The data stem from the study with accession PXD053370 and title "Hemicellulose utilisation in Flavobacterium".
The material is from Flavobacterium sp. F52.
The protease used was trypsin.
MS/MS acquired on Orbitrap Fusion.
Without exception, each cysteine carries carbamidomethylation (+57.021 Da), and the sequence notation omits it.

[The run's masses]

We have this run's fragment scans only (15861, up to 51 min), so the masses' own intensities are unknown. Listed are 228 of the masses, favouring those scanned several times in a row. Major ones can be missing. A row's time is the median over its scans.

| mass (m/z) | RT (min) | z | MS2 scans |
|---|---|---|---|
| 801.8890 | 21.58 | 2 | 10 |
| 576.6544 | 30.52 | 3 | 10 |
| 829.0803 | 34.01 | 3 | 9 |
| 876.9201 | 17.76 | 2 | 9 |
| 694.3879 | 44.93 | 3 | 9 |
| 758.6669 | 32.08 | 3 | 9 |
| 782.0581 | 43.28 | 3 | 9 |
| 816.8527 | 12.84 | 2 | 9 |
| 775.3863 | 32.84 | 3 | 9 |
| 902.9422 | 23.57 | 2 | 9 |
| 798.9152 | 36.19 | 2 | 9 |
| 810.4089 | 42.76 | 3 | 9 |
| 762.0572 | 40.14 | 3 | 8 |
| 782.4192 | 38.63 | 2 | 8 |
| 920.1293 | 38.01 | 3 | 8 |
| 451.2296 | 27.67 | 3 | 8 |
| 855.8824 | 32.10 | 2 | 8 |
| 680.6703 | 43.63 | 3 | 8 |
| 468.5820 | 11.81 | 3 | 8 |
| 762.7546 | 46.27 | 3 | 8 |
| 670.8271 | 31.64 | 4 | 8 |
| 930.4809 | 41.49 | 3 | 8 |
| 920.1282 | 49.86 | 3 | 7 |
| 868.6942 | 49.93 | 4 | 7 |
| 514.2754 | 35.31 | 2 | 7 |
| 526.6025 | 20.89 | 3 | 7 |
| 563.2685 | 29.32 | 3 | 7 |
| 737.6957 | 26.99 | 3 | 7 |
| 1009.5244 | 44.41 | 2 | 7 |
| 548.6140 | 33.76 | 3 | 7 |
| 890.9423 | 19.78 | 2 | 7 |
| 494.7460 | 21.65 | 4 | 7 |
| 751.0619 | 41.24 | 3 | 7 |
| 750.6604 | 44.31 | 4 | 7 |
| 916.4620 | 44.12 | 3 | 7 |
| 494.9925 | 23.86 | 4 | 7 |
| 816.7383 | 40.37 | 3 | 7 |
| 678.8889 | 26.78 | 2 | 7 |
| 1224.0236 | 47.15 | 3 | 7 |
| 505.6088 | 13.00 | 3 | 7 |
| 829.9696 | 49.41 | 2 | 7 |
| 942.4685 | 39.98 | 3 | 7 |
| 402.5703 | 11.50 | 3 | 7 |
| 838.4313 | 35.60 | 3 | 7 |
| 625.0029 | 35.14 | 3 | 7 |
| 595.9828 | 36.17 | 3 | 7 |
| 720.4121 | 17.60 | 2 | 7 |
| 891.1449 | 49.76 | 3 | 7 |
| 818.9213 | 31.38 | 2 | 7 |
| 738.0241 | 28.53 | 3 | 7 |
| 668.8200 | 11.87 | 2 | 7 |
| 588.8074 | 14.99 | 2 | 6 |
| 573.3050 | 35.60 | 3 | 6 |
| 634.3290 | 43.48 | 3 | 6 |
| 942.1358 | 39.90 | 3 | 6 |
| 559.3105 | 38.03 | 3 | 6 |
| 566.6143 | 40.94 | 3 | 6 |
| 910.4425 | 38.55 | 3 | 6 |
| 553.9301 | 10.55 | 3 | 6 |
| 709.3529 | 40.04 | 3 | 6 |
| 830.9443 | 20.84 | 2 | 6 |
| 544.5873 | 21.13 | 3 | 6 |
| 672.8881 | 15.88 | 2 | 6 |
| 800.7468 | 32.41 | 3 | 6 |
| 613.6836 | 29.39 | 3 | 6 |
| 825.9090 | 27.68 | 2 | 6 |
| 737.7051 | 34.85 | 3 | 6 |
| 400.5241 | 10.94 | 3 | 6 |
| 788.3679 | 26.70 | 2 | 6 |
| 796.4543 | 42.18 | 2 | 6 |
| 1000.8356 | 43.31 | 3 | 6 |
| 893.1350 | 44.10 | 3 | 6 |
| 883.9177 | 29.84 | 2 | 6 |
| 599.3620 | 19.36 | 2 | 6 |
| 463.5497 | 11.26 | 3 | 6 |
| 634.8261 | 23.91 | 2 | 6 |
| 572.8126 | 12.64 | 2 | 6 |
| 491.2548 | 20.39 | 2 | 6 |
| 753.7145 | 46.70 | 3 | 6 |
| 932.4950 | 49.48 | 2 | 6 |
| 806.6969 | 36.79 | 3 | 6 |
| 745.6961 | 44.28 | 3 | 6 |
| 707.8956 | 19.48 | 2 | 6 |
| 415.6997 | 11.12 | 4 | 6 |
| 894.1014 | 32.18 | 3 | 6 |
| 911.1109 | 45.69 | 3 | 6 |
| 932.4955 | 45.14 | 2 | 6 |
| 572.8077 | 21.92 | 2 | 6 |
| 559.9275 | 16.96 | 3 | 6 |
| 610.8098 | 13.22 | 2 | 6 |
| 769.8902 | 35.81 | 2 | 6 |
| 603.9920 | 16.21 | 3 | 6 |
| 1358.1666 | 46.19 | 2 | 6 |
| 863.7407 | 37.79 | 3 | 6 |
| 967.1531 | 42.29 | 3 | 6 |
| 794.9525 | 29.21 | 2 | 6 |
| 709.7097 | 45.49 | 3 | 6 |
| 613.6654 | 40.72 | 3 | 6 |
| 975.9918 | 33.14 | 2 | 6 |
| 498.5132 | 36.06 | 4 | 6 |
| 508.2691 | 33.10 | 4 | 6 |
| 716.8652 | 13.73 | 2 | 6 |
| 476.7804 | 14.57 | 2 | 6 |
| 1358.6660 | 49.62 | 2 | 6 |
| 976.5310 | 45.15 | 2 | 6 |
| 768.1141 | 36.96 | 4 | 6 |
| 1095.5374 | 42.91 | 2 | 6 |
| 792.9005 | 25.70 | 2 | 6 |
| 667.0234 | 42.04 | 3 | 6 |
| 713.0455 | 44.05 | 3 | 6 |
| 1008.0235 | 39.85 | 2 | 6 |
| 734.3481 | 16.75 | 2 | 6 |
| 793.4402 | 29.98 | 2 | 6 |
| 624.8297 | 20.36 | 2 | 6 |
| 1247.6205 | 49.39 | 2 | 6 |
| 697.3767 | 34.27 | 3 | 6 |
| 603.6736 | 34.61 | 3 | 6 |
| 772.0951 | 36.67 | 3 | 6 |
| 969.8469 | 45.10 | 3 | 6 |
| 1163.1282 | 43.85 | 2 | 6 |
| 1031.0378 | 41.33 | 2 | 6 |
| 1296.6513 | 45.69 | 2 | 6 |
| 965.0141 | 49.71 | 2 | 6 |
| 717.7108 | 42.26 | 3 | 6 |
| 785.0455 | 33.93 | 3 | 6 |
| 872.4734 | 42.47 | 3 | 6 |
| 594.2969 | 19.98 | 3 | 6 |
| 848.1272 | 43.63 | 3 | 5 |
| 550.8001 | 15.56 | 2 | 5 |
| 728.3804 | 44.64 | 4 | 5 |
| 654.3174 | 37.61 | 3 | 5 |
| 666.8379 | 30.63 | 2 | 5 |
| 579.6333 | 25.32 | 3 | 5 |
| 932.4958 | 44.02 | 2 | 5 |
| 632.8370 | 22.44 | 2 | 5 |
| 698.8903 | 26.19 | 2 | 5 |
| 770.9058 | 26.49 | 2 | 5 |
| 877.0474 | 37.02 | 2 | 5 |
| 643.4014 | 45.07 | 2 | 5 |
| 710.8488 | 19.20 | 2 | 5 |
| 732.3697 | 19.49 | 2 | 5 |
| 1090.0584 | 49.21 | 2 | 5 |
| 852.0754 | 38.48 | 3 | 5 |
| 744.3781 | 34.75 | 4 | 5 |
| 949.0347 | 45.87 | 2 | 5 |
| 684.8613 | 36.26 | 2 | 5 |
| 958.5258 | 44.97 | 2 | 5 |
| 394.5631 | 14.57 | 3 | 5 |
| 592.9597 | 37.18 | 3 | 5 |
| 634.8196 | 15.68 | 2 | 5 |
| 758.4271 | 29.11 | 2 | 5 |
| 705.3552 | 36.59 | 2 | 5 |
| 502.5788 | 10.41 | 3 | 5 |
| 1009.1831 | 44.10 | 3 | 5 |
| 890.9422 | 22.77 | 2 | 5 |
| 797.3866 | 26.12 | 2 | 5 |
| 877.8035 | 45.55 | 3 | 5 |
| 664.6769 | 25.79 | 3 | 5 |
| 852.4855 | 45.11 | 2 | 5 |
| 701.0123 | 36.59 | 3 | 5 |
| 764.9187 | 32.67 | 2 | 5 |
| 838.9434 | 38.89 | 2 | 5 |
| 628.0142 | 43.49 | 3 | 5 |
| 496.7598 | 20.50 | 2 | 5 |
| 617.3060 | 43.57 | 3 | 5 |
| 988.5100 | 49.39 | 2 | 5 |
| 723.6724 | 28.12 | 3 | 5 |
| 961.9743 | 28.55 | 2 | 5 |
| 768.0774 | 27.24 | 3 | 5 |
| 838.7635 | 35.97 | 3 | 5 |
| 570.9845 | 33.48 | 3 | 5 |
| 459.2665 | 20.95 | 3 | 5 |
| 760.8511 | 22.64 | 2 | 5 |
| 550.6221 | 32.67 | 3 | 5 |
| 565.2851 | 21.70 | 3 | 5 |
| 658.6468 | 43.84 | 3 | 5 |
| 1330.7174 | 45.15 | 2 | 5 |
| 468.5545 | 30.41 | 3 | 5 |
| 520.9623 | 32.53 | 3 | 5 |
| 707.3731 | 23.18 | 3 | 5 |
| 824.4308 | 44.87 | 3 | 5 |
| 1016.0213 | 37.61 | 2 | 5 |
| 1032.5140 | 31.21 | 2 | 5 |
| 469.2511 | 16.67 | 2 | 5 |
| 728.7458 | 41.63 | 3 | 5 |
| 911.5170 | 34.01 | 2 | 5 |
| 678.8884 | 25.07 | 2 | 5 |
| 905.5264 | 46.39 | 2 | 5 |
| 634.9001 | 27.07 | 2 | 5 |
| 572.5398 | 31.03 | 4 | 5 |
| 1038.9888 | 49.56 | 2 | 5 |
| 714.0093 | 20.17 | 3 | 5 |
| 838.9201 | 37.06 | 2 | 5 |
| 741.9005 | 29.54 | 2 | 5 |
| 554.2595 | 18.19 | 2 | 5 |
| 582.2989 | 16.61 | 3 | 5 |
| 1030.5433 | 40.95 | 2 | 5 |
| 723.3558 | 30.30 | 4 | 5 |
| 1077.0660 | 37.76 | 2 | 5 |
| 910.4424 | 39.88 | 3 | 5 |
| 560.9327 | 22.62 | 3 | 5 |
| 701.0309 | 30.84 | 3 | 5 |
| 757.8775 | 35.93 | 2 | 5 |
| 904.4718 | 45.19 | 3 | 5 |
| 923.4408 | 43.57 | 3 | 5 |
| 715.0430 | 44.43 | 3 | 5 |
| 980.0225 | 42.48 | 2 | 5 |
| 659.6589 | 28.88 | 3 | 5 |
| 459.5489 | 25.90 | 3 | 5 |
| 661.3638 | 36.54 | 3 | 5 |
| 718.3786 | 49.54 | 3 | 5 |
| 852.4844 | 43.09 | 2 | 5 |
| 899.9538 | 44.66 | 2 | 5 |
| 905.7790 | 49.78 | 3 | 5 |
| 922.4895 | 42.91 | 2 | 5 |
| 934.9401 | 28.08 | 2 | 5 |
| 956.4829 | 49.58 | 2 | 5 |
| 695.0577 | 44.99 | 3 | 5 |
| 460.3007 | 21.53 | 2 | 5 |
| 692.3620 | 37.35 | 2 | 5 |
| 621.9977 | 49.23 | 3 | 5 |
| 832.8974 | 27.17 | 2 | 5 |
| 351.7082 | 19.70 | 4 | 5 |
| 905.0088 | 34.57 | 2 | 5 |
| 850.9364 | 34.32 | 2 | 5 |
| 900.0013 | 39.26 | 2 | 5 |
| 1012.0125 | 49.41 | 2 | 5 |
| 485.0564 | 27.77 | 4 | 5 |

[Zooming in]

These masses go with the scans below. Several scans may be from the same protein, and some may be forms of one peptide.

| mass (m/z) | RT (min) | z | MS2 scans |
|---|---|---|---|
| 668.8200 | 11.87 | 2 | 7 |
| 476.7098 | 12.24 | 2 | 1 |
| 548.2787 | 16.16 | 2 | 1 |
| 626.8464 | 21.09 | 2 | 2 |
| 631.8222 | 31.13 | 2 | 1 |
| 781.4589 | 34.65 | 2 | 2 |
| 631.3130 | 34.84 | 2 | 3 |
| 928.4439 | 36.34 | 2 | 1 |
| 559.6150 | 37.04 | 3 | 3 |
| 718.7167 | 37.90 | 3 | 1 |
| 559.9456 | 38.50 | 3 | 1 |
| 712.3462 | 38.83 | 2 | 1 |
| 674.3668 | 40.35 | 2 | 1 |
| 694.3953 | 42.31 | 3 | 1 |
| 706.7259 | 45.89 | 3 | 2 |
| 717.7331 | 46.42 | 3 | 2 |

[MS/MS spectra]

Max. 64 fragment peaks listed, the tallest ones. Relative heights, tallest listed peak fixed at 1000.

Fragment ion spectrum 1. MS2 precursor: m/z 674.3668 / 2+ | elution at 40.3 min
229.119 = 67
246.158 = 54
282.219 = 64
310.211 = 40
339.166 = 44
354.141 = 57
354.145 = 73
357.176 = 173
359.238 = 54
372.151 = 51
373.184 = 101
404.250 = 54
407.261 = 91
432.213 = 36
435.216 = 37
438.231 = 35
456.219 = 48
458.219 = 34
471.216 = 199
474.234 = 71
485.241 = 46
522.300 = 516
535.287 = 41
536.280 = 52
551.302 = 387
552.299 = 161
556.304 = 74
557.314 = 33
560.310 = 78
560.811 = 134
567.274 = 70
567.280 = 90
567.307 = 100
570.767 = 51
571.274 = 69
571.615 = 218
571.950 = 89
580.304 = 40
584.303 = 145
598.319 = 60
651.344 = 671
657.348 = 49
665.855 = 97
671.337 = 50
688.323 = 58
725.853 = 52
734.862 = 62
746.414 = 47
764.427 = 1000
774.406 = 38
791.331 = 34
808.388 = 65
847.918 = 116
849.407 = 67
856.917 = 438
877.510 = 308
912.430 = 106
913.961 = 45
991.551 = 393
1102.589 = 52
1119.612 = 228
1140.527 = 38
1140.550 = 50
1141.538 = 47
Fragment ions: 246.158 is y2 | 359.238 is y3 | 522.300 is y4 | 651.344 is y5 | 764.427 is y6 | 877.510 is y7 | 991.551 is y8 | 1119.612 is y9 | 560.310 is y9²⁺ | 229.119 is b2 | 357.176 is b3 | 471.216 is b4 | 584.303 is b5 | 1102.589 is b9 | 746.414 is y6-H2O | 551.302 is y9-H2O²⁺ | 339.166 is b3-H2O | 567.280 is b5-NH3 | 556.304 is a5 | 665.855 is p-NH3²⁺ | 354.141 is internal-EQN-H2O | 372.151 is internal-EQN
Hits:
1) VEQNLLEYIAR | 99%
Source protein: MoxR-like ATPase (SAMN02927916_1682, A0ABY0LNV8, Flavobacterium anhuiense)

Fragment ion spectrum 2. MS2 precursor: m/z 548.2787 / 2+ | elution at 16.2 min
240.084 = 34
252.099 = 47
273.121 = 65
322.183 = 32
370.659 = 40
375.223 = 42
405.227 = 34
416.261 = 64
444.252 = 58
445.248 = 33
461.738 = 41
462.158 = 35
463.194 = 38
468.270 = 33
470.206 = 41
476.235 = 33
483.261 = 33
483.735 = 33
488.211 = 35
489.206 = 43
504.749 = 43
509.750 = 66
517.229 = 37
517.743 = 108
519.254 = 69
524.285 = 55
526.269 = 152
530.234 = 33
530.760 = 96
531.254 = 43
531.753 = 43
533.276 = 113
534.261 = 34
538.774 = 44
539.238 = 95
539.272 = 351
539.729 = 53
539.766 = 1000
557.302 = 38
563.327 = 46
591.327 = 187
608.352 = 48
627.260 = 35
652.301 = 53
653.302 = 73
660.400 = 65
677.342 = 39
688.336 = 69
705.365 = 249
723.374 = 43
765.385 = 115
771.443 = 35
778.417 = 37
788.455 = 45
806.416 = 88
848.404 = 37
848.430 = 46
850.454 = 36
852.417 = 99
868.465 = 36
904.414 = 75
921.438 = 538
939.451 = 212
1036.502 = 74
Fragment ions: 652.301 is y5 | 765.385 is y6 | 852.417 is y7 | 939.451 is y8 | 444.252 is b4 | 591.327 is b5 | 705.365 is b6 | 806.416 is b7 | 921.438 is b8 | 273.121 is y2-NH3 | 488.211 is y4-NH3 | 688.336 is b6-NH3 | 904.414 is b8-NH3 | 416.261 is a4 | 563.327 is a5 | 778.417 is a7 | 539.272 is p-H2O²⁺ | 539.766 is p-NH3²⁺
Hits:
1) RSSLFNTDR | 99%

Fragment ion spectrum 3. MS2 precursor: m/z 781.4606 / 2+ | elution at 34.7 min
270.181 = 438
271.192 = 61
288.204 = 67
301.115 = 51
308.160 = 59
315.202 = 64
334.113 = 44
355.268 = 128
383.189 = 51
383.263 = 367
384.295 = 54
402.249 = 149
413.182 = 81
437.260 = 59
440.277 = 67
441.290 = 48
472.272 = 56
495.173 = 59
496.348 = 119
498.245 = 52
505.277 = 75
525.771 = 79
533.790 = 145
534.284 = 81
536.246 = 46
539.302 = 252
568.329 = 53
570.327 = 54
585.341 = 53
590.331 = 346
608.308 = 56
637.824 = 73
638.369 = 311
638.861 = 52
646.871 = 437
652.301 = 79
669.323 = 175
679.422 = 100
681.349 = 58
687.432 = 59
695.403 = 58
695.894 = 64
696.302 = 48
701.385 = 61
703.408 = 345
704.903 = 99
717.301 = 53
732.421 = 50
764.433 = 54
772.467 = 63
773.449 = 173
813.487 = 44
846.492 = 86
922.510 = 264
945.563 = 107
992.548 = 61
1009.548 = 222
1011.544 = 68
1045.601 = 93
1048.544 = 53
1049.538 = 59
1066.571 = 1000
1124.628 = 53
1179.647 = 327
Fragment ions: 288.204 is y2 | 402.249 is y3 | 539.302 is y4 | 638.369 is y5 | 922.510 is y8 | 1009.548 is y9 | 505.277 is y9²⁺ | 1066.571 is y10 | 533.790 is y10²⁺ | 1179.647 is y11 | 590.331 is y11²⁺ | 646.871 is y12²⁺ | 703.408 is y13²⁺ | 270.181 is b3 | 383.263 is b4 | 496.348 is b5 | 1048.544 is y10-H2O | 1049.538 is y10-NH3 | 355.268 is a4
Hits:
1) GVLIIGSGNIVHNLR | 99%
Source protein: Aromatic ring-opening dioxygenase, catalytic subunit, LigB family (SAMN02927916_0128, A0ABY0M511, Flavobacterium anhuiense)

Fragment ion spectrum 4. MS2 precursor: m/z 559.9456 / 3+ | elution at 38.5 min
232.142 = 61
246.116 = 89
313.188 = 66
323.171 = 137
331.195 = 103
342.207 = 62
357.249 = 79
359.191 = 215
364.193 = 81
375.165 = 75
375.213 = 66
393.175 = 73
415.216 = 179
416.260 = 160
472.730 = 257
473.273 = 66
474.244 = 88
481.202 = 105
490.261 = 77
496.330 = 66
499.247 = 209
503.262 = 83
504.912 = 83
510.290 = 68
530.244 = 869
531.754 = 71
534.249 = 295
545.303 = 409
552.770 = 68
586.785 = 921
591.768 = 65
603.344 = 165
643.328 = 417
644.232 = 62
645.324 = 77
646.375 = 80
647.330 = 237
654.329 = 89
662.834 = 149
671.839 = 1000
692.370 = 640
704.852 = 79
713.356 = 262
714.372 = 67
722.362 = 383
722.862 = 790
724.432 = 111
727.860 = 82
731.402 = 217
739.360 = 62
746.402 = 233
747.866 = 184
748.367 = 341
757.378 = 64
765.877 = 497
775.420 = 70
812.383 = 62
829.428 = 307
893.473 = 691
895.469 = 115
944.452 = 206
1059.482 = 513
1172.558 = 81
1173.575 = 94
Fragment ions: 232.142 is y2 | 416.260 is y4 | 545.303 is y5 | 692.370 is y6 | 829.428 is y7 | 415.216 is y7²⁺ | 944.452 is y8 | 472.730 is y8²⁺ | 1059.482 is y9 | 530.244 is y9²⁺ | 1172.558 is y10 | 586.785 is y10²⁺ | 643.328 is y11²⁺ | 671.839 is y12²⁺ | 722.362 is y13²⁺ | 765.877 is y14²⁺ | 393.175 is b4 | 662.834 is y12-H2O²⁺ | 713.356 is y13-H2O²⁺ | 375.165 is b4-H2O | 359.191 is internal-STGL | 481.202 is internal-LN[Deamidated]DH
Hits:
1) FSTGLLN[Deamidated]DHFEIAGR | 50%
2) FSTGLLN[Deamidated]DHFELAGR | 50%
Source protein: TonB-dependent receptor (NU08_3757, A0A444VU52, Flavobacterium anhuiense)

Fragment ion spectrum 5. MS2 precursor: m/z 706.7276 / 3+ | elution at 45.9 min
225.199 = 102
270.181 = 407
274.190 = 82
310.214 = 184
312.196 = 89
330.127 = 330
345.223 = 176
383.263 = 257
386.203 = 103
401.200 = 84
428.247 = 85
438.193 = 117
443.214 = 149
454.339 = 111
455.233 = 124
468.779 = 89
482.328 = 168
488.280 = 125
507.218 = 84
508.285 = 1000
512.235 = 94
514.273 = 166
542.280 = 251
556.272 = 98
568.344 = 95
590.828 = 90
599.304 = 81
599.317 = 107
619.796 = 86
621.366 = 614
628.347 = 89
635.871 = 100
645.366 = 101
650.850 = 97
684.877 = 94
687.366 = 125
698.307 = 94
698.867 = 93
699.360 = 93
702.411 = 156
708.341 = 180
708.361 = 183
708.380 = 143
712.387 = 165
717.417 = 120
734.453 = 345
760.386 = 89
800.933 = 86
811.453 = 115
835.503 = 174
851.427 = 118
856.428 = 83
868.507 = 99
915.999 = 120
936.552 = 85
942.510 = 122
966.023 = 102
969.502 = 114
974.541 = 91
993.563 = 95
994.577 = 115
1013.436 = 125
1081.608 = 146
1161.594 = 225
Fragment ions: 274.190 is y2 | 345.223 is y3 | 508.285 is y4 | 621.366 is y5 | 734.453 is y6 | 835.503 is y7 | 936.552 is y8 | 468.779 is y8²⁺ | 993.563 is y9 | 974.541 is y18²⁺ | 270.181 is b3 | 383.263 is b4 | 482.328 is b5 | 712.387 is b7 | 811.453 is b8 | 717.417 is y6-NH3 | 488.280 is y9-H2O²⁺ | 645.366 is y12-H2O²⁺ | 915.999 is y17-H2O²⁺ | 966.023 is y18-NH3²⁺ | 454.339 is a5 | 330.127 is internal-VDD | 443.214 is internal-LVDD
Hits:
1) GLVLVDDVLNSGTTLIYAVR | 99%
Source protein: Bifunctional protein PyrR (pyrR_1, A0AAC9D312, Flavobacterium anhuiense)

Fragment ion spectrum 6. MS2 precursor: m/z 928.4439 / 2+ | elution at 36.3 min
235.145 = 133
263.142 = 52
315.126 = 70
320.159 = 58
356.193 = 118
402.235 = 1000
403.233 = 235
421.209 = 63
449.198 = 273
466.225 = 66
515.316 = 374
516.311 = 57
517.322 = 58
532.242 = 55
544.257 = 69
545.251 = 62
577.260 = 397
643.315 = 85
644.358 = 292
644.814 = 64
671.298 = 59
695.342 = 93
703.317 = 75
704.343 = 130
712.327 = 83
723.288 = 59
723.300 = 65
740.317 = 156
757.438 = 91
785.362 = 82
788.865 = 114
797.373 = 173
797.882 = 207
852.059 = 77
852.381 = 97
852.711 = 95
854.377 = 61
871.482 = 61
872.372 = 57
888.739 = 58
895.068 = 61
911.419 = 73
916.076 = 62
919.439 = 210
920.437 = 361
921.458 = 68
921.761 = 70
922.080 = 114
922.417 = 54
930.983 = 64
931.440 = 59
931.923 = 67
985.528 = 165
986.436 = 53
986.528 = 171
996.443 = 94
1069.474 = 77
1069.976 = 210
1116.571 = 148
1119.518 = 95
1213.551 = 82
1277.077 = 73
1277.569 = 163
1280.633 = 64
Fragment ions: 402.235 is y4 | 515.316 is y5 | 644.358 is y6 | 757.438 is y7 | 871.482 is y8 | 985.528 is y9 | 1116.571 is y10 | 704.343 is y12²⁺ | 797.373 is y14²⁺ | 263.142 is b2 | 320.159 is b3 | 449.198 is b4 | 577.260 is b5 | 740.317 is b6 | 695.342 is y12-H2O²⁺ | 788.865 is y14-NH3²⁺ | 723.300 is b6-NH3 | 235.145 is a2 | 421.209 is a4 | 712.327 is a6 | 919.439 is p-H2O²⁺ | 315.126 is internal-GEQ | 986.528 is y9 isotope
Hits:
1) YVGEQYMNNIELP[Oxidation]AAK | 95%
Source protein: TonB-dependent receptor (NU08_3757, A0A444VU52, Flavobacterium anhuiense)

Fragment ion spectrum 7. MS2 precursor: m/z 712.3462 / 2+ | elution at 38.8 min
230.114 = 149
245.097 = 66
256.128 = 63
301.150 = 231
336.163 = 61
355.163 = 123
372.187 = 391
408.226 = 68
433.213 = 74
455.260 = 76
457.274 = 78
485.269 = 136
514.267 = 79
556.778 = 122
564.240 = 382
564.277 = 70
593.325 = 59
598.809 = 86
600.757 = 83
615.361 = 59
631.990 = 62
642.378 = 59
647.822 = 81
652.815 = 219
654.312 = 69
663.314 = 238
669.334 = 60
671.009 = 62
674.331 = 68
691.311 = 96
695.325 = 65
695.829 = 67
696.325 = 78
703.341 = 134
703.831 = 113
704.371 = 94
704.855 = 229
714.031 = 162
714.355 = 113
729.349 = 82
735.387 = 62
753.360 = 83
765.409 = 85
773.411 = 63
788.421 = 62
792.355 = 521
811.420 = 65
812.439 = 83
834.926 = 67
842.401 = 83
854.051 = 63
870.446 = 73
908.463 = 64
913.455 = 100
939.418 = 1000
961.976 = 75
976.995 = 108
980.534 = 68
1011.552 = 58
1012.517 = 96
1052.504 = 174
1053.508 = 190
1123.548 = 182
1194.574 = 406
Fragment ions: 564.240 is y4 | 663.314 is y5 | 792.355 is y6 | 939.418 is y7 | 1052.504 is y8 | 1123.548 is y9 | 1194.574 is y10 | 230.114 is b2 | 301.150 is b3 | 372.187 is b4 | 485.269 is b5 | 652.815 is y11-H2O²⁺ | 355.163 is b4-NH3 | 457.274 is a5 | 703.341 is p-H2O²⁺ | 703.831 is p-NH3²⁺ | 1053.508 is y8 isotope
Hits:
1) TQAALFEVMEER | 99%
Source protein: MoxR-like ATPase (SAMN02927916_1682, A0ABY0LNV8, Flavobacterium anhuiense)

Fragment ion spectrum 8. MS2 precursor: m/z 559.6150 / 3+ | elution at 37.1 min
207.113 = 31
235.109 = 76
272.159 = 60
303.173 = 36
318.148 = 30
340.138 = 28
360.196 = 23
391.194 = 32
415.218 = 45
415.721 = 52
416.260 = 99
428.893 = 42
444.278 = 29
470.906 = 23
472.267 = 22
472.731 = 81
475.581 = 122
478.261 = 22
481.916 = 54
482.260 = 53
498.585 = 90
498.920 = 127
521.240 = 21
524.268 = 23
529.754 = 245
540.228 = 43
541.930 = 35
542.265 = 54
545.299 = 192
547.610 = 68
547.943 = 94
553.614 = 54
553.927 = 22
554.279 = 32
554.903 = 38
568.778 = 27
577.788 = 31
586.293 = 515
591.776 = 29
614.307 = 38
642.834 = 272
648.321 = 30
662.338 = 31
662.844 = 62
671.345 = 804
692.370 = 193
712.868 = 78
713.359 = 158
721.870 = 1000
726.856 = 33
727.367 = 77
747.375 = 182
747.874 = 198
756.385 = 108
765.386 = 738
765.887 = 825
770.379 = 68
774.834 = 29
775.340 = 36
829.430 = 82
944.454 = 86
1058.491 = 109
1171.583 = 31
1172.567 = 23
Fragment ions: 303.173 is y3 | 416.260 is y4 | 545.299 is y5 | 692.370 is y6 | 829.430 is y7 | 415.218 is y7²⁺ | 944.454 is y8 | 472.731 is y8²⁺ | 1058.491 is y9 | 529.754 is y9²⁺ | 1171.583 is y10 | 586.293 is y10²⁺ | 642.834 is y11²⁺ | 671.345 is y12²⁺ | 721.870 is y13²⁺ | 765.386 is y14²⁺ | 235.109 is b2 | 521.240 is y9-NH3²⁺ | 577.788 is y10-NH3²⁺ | 662.338 is y12-H2O²⁺ | 712.868 is y13-H2O²⁺ | 713.359 is y13-NH3²⁺ | 756.385 is y14-H2O²⁺ | 207.113 is a2 | 553.614 is p-H2O³⁺ | 272.159 is internal-TGL | 765.887 is y14²⁺ isotope
Hits:
1) FSTGLLNDHFEIAGR | 50%
2) FSTGLLNDHFELAGR | 50%
Source protein: TonB-dependent receptor (NU08_3757, A0A444VU52, Flavobacterium anhuiense)

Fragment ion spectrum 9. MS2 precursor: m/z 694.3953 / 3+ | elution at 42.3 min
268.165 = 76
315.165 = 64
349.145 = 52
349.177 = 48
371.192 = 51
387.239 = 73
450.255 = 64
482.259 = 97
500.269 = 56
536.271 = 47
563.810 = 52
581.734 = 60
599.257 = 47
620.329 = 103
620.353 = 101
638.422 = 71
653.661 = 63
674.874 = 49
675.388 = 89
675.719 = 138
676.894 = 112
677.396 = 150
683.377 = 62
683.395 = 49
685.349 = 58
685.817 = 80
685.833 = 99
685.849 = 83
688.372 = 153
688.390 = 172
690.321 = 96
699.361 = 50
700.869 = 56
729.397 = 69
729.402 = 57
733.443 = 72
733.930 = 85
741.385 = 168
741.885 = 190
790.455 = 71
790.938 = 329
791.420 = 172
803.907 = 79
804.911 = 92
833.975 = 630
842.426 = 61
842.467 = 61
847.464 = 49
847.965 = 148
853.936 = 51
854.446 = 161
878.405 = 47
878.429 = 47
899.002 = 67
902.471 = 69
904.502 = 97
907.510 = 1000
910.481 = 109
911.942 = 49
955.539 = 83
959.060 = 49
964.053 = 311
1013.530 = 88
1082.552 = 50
Fragment ions: 1013.530 is y9 | 563.810 is y10²⁺ | 620.353 is y11²⁺ | 676.894 is y12²⁺ | 733.443 is y13²⁺ | 790.455 is y14²⁺ | 833.975 is y15²⁺ | 907.510 is y16²⁺ | 964.053 is y17²⁺ | 675.388 is y18³⁺ | 268.165 is b3 | 729.397 is b7 | 842.467 is b8 | 899.002 is y16-NH3²⁺ | 955.539 is y17-NH3²⁺ | 688.390 is p-H2O³⁺ | 315.165 is internal-SNL | 675.719 is y18³⁺ isotope | 677.396 is y12²⁺ isotope
Hits:
1) GPIFSNLILIDEINRAPAK | 99%
Source protein: MoxR-like ATPase (SAMN02927916_1682, A0ABY0LNV8, Flavobacterium anhuiense)

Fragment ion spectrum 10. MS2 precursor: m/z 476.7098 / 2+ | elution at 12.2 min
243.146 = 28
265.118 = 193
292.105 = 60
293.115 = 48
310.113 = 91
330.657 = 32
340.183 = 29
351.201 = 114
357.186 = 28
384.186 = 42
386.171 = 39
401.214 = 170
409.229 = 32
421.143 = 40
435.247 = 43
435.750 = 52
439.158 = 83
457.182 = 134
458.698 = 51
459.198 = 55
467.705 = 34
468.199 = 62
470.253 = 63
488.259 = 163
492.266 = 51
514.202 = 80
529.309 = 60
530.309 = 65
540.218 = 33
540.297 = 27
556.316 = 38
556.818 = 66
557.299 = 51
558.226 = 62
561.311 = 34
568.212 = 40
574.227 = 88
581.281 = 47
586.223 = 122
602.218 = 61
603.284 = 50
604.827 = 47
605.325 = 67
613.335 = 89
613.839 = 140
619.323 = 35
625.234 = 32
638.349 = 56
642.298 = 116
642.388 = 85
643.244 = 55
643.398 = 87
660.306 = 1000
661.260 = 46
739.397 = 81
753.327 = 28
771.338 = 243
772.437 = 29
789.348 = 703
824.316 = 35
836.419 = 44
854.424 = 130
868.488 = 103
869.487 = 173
Fragment ions: 351.201 is y3 | 488.259 is y4 | 603.284 is y5 | 660.306 is y6 | 330.657 is y6²⁺ | 789.348 is y7 | 293.115 is b2 | 602.218 is b5 | 642.298 is y6-H2O | 771.338 is y7-H2O | 386.171 is y7-H2O²⁺ | 265.118 is a2 | 574.227 is a5 | 467.705 is p-H2O²⁺ | 468.199 is p-NH3²⁺ | 310.113 is internal-GDH | 439.158 is internal-EGDH | 457.182 is internal-GDHF
Hits:
1) YEGDHFGK | 99%
Source protein: TonB-dependent receptor (NU08_3757, A0A444VU52, Flavobacterium anhuiense)

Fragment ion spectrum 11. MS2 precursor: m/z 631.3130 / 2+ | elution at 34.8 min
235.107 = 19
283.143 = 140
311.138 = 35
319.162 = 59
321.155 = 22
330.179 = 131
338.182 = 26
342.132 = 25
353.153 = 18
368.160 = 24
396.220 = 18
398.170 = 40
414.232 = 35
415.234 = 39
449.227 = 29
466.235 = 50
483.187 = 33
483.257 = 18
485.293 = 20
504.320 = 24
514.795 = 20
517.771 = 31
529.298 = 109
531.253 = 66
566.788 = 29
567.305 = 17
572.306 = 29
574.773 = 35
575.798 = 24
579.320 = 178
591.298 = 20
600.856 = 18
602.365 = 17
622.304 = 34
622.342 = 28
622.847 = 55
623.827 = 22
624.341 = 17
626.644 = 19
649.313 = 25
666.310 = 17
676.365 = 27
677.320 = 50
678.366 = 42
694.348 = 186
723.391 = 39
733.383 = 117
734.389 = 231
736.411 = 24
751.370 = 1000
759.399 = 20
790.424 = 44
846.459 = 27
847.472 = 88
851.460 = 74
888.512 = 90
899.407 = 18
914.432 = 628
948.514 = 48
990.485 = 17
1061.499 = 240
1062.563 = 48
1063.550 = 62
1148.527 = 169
Fragment ions: 338.182 is y2 | 466.235 is y3 | 579.320 is y4 | 694.348 is y5 | 751.370 is y6 | 914.432 is y7 | 1061.499 is y8 | 531.253 is y8²⁺ | 1148.527 is y9 | 574.773 is y9²⁺ | 321.155 is y2-NH3 | 677.320 is y5-NH3 | 330.179 is b3-H2O | 622.304 is p-H2O²⁺ | 235.107 is internal-SF | 283.143 is internal-FY-CO | 311.138 is internal-FY | 368.160 is internal-FYG | 398.170 is internal-SFY | 483.187 is internal-FYGD
Hits:
1) LSFYGDLQYR | 99%
Source protein: TonB-dependent receptor (NU08_3757, A0A444VU52, Flavobacterium anhuiense)
Probably co-isolated: VVNTLGFPIDGK (2+, m/z 630.35): 319.162 is y3 | 414.232 is b4 | 529.298 is y5 | 676.365 is y6 | 733.383 is y7

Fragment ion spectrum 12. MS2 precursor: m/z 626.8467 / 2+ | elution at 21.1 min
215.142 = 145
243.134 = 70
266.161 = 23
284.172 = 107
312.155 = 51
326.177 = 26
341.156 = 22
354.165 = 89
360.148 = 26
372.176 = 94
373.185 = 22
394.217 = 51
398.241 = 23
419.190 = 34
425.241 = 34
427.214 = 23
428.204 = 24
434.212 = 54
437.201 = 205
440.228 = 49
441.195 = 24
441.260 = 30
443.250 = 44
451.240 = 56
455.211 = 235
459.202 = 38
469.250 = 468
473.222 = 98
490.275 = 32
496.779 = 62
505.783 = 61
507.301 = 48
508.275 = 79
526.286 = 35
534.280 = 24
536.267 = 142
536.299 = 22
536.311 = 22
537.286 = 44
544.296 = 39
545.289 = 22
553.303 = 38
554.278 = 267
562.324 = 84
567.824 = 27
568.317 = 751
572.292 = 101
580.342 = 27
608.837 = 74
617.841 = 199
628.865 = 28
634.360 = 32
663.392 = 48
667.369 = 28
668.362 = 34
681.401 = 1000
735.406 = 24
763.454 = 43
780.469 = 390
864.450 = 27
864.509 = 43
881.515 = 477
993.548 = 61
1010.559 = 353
Fragment ions: 284.172 is y2 | 469.250 is y4 | 568.317 is y5 | 681.401 is y6 | 780.469 is y7 | 881.515 is y8 | 441.260 is y8²⁺ | 1010.559 is y9 | 505.783 is y9²⁺ | 562.324 is y10²⁺ | 243.134 is b2 | 372.176 is b3 | 473.222 is b4 | 572.292 is b5 | 266.161 is y2-H2O | 394.217 is y3-H2O | 451.240 is y4-H2O | 496.779 is y9-H2O²⁺ | 354.165 is b3-H2O | 455.211 is b4-H2O | 554.278 is b5-H2O | 667.369 is b6-H2O | 544.296 is a5 | 617.841 is p-H2O²⁺ | 398.241 is internal-IVGQ | 443.250 is internal-IETV
Hits:
1) EIETVIVGQHK | 99%
Source protein: MoxR-like ATPase (SAMN02927916_1682, A0ABY0LNV8, Flavobacterium anhuiense)

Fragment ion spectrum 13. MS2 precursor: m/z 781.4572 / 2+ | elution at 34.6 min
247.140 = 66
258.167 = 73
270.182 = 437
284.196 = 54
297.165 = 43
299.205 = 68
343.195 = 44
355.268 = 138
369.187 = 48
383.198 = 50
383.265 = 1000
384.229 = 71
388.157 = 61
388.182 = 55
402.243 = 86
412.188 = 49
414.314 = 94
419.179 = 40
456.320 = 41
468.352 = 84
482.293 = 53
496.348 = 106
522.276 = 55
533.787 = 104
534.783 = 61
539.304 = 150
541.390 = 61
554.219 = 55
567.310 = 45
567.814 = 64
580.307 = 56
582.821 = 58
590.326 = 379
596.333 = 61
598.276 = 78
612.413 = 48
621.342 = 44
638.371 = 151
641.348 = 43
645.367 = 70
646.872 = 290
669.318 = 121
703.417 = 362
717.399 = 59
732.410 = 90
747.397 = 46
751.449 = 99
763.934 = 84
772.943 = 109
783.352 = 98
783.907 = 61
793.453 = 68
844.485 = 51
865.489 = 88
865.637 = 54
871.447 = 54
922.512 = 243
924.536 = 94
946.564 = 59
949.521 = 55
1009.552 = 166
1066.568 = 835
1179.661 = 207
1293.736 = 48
The same precursor as scan 3 and at about the same time. Shared peaks include that scan's y8, y9, y10, y10²⁺, y11, y11²⁺, y12²⁺ and y13²⁺.
Fragment ions: 402.243 is y3 | 539.304 is y4 | 638.371 is y5 | 751.449 is y6 | 865.489 is y7 | 922.512 is y8 | 1009.552 is y9 | 1066.568 is y10 | 533.787 is y10²⁺ | 1179.661 is y11 | 590.326 is y11²⁺ | 646.872 is y12²⁺ | 703.417 is y13²⁺ | 270.182 is b3 | 383.265 is b4 | 496.348 is b5 | 924.536 is b10 | 522.276 is y4-NH3 | 621.342 is y5-NH3 | 793.453 is b9-H2O | 355.268 is a4 | 468.352 is a5 | 772.943 is p-NH3²⁺ | 284.196 is internal-IIG
Hits:
1) GVLIIGSGNIVHNLR | 99%
Source protein: Aromatic ring-opening dioxygenase, catalytic subunit, LigB family (SAMN02927916_0128, A0ABY0M511, Flavobacterium anhuiense)

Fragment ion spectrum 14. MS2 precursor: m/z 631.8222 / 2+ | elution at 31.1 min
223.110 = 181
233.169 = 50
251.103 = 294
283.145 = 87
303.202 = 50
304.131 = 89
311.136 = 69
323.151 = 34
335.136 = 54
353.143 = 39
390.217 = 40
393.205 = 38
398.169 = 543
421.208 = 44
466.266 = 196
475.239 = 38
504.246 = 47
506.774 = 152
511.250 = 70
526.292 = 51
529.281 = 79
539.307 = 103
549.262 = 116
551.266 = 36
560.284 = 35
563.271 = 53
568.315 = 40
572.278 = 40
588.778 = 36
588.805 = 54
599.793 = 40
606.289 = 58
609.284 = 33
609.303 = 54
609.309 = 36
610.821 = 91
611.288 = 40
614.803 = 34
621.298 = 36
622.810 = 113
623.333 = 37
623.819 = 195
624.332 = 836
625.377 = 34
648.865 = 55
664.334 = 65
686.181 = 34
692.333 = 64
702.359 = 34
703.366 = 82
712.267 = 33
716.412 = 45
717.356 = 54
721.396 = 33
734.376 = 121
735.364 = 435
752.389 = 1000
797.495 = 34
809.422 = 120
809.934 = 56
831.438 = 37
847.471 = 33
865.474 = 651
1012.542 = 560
Fragment ions: 303.202 is y3 | 466.266 is y4 | 624.332 is y6 | 752.389 is y7 | 865.474 is y8 | 1012.542 is y9 | 506.774 is y9²⁺ | 251.103 is b2 | 398.169 is b3 | 511.250 is b4 | 734.376 is y7-H2O | 735.364 is y7-NH3 | 847.471 is y8-H2O | 621.298 is b5-H2O | 223.110 is a2 | 622.810 is p-H2O²⁺ | 283.145 is internal-YF-CO | 311.136 is internal-YF | 421.208 is internal-GTYV
Hits:
1) SYFLQGTYVGK | 99%
Source protein: TonB-dependent receptor (NU08_3757, A0A444VU52, Flavobacterium anhuiense)

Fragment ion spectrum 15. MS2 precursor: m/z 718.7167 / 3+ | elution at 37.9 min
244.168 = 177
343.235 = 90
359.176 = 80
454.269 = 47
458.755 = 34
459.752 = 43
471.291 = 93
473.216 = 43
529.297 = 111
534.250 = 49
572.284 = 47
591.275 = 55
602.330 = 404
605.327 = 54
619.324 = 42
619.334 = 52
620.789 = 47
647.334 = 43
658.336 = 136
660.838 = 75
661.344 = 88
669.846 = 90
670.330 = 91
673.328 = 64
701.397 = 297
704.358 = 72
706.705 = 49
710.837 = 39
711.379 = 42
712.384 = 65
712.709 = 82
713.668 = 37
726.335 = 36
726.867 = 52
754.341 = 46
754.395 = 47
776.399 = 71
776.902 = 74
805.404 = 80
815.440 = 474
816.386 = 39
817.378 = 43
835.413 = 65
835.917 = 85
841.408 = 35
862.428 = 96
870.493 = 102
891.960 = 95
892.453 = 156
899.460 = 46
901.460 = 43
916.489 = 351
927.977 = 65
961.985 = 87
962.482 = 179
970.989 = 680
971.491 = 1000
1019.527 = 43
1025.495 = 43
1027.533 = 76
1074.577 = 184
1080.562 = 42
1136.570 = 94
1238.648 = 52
Fragment ions: none made
Hits: unknown
Seems to contain ions of: VISALKEEFGYTNVMQVPK (3+, m/z 718.38): 343.235 is y3 | 471.291 is y4 | 602.330 is y5 | 701.397 is y6 | 815.440 is y7 | 870.493 is b8 | 916.489 is y8 | 1074.577 is b10 | 1136.570 is y10

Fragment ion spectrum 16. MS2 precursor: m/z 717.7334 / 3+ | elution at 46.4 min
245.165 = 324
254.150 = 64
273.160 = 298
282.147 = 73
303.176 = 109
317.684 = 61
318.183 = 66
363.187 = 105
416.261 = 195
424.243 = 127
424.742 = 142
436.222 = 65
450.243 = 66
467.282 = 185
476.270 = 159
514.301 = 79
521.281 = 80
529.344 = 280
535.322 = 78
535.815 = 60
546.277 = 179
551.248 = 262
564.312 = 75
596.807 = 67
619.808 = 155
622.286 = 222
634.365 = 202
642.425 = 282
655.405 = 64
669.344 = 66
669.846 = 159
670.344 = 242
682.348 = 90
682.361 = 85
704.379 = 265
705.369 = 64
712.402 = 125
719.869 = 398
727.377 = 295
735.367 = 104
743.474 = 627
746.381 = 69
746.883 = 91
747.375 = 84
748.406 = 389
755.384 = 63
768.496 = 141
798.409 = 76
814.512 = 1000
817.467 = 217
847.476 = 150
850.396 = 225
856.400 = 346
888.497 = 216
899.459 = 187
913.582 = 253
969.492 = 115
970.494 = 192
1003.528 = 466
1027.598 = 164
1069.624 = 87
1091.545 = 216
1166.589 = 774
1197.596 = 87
Fragment ions: 303.176 is y2 | 416.261 is y3 | 529.344 is y4 | 642.425 is y5 | 743.474 is y6 | 814.512 is y7 | 913.582 is y8 | 450.243 is b4 | 521.281 is b5 | 634.365 is b6 | 317.684 is b6²⁺ | 748.406 is b7 | 847.476 is b8 | 424.243 is b8²⁺ | 1091.545 is b10 | 546.277 is b10²⁺ | 619.808 is b11²⁺ | 669.344 is b12²⁺ | 755.384 is b14²⁺ | 746.381 is b14-H2O²⁺ | 318.183 is internal-FVA | 746.883 is b14-H2O²⁺ isotope
Hits:
1) HLAQALNVEDFVATLLIQR | 99%

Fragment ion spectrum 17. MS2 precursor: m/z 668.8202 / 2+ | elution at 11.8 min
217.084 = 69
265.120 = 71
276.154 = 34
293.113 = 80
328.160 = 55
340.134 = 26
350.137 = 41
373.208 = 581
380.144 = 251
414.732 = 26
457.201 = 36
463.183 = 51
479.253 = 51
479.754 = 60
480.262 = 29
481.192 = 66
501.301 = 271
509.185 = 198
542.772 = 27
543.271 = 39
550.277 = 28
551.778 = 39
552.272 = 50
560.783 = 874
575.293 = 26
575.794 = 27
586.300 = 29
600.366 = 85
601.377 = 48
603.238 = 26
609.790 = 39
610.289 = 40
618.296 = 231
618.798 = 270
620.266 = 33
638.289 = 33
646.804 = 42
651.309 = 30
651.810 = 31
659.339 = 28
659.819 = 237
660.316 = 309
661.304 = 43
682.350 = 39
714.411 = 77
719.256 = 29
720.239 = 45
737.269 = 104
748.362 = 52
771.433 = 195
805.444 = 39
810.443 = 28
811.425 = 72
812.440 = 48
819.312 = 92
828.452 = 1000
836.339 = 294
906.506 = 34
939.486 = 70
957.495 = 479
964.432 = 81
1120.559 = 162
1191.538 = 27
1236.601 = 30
Fragment ions: 276.154 is y2 | 373.208 is y3 | 501.301 is y4 | 600.366 is y5 | 714.411 is y6 | 771.433 is y7 | 828.452 is y8 | 414.732 is y8²⁺ | 957.495 is y9 | 479.253 is y9²⁺ | 1120.559 is y10 | 560.783 is y10²⁺ | 618.296 is y11²⁺ | 380.144 is b3 | 509.185 is b4 | 737.269 is b7 | 836.339 is b8 | 964.432 is b9 | 810.443 is y8-H2O | 811.425 is y8-NH3 | 939.486 is y9-H2O | 551.778 is y10-H2O²⁺ | 552.272 is y10-NH3²⁺ | 719.256 is b7-H2O | 720.239 is b7-NH3 | 819.312 is b8-NH3 | 481.192 is a4 | 659.819 is p-H2O²⁺ | 293.113 is internal-YE | 328.160 is internal-GGNV | 479.754 is y9²⁺ isotope | 618.798 is y11²⁺ isotope | 660.316 is p-H2O²⁺ isotope
Hits:
1) TDYEGGNVKPEK | 99%
Source protein: TonB-dependent receptor (NU08_3757, A0A444VU52, Flavobacterium anhuiense)

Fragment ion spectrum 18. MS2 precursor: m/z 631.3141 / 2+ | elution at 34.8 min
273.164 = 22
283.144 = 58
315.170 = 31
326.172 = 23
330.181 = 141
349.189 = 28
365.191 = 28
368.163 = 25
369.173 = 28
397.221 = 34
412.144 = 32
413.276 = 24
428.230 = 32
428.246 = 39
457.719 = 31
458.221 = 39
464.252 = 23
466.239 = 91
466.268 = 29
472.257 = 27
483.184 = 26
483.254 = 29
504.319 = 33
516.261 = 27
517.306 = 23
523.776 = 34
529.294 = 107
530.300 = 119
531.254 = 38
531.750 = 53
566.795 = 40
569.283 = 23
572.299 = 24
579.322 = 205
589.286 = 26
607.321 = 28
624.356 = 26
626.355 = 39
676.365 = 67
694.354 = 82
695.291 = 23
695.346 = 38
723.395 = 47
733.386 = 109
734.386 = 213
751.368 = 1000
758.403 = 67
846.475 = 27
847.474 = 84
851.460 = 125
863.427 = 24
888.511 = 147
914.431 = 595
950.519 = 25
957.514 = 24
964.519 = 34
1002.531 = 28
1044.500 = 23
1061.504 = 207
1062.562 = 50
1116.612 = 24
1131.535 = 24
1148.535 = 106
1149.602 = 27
Same precursor as scan 11 and at about the same time. Shared peaks include that scan's y3, y4, y5, y6, y7, y8, y8²⁺ and y9.
Fragment ions: 466.239 is y3 | 579.322 is y4 | 694.354 is y5 | 751.368 is y6 | 914.431 is y7 | 457.719 is y7²⁺ | 1061.504 is y8 | 531.254 is y8²⁺ | 1148.535 is y9 | 330.181 is b3-H2O | 483.184 is internal-FYGD
Hits:
1) LSFYGDLQYR | 99%
Source protein: TonB-dependent receptor (NU08_3757, A0A444VU52, Flavobacterium anhuiense)

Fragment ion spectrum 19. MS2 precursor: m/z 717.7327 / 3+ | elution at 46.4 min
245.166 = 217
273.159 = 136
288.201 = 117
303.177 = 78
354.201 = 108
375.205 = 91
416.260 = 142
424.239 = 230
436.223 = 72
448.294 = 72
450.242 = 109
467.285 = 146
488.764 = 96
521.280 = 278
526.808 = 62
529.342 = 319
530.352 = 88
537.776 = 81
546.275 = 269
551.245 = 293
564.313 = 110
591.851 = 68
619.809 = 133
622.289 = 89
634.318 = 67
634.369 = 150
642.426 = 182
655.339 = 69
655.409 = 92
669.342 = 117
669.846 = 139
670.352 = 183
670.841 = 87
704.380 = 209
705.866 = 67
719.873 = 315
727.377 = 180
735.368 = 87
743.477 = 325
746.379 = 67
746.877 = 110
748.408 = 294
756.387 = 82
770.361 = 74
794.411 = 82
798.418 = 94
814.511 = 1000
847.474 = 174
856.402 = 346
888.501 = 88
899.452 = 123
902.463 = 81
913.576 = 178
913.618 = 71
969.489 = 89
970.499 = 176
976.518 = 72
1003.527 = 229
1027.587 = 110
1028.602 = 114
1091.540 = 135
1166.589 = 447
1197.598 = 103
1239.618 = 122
Same precursor as scan 16 and at about the same time. Shared peaks include scan 16's b12²⁺, y2, y3, y4, y5, y6, y7 and y8.
Fragment ions: 303.177 is y2 | 416.260 is y3 | 529.342 is y4 | 642.426 is y5 | 743.477 is y6 | 814.511 is y7 | 913.576 is y8 | 450.242 is b4 | 521.280 is b5 | 634.369 is b6 | 748.408 is b7 | 847.474 is b8 | 424.239 is b8²⁺ | 976.518 is b9 | 488.764 is b9²⁺ | 1091.540 is b10 | 546.275 is b10²⁺ | 619.809 is b11²⁺ | 669.342 is b12²⁺ | 448.294 is y8-H2O²⁺ | 746.379 is b14-H2O²⁺ | 746.877 is b14-NH3²⁺ | 669.846 is b12²⁺ isotope | 670.352 is b12²⁺ 2nd isotope
Hits:
1) HLAQALNVEDFVATLLIQR | 99%

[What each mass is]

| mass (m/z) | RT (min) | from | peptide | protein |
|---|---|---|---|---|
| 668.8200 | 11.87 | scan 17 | TDYEGGNVKPEK | TonB-dependent receptor (A0A444VU52) |
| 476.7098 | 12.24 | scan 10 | YEGDHFGK | TonB-dependent receptor (A0A444VU52) |
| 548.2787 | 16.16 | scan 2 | RSSLFNTDR | - |
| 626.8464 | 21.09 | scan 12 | EIETVIVGQHK | MoxR-like ATPase (A0ABY0LNV8) |
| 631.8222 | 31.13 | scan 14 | SYFLQGTYVGK | TonB-dependent receptor (A0A444VU52) |
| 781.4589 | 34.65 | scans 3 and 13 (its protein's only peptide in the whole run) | GVLIIGSGNIVHNLR | Aromatic ring-opening dioxygenase, catalytic subunit, LigB family (A0ABY0M511) (rests on one peptide) |
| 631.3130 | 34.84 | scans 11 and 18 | LSFYGDLQYR | TonB-dependent receptor (A0A444VU52) |
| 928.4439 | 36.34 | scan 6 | YVGEQYMNNIELP[Oxidation]AAK | TonB-dependent receptor (A0A444VU52) |
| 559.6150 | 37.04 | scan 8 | FSTGLLNDHFEIAGR (I or L uncertain) | TonB-dependent receptor (A0A444VU52) |
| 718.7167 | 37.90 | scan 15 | unknown | - |
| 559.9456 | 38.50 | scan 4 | FSTGLLN[Deamidated]DHFEIAGR (I or L uncertain) | TonB-dependent receptor (A0A444VU52) |
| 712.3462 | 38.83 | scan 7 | TQAALFEVMEER | MoxR-like ATPase (A0ABY0LNV8) |
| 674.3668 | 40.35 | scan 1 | VEQNLLEYIAR | MoxR-like ATPase (A0ABY0LNV8) |
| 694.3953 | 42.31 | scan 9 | GPIFSNLILIDEINRAPAK | MoxR-like ATPase (A0ABY0LNV8) |
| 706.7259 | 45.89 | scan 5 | GLVLVDDVLNSGTTLIYAVR | Bifunctional protein PyrR (A0AAC9D312) |
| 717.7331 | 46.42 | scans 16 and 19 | HLAQALNVEDFVATLLIQR | - |

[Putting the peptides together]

- Scans 1, 7, 9 and 12: 4 peptides of MoxR-like ATPase (SAMN02927916_1682, A0ABY0LNV8, Flavobacterium anhuiense). These scans cover residues 37-47, 119-149 and 243-253 of its 337 residues.
- Scans 4, 6, 8, 10, 11, 14, 17 and 18: 6 peptides of TonB-dependent receptor (NU08_3757, A0A444VU52, Flavobacterium anhuiense). These scans cover residues 205-219, 238-248, 396-403, 443-452, 503-514 and 637-652 of its 719 residues.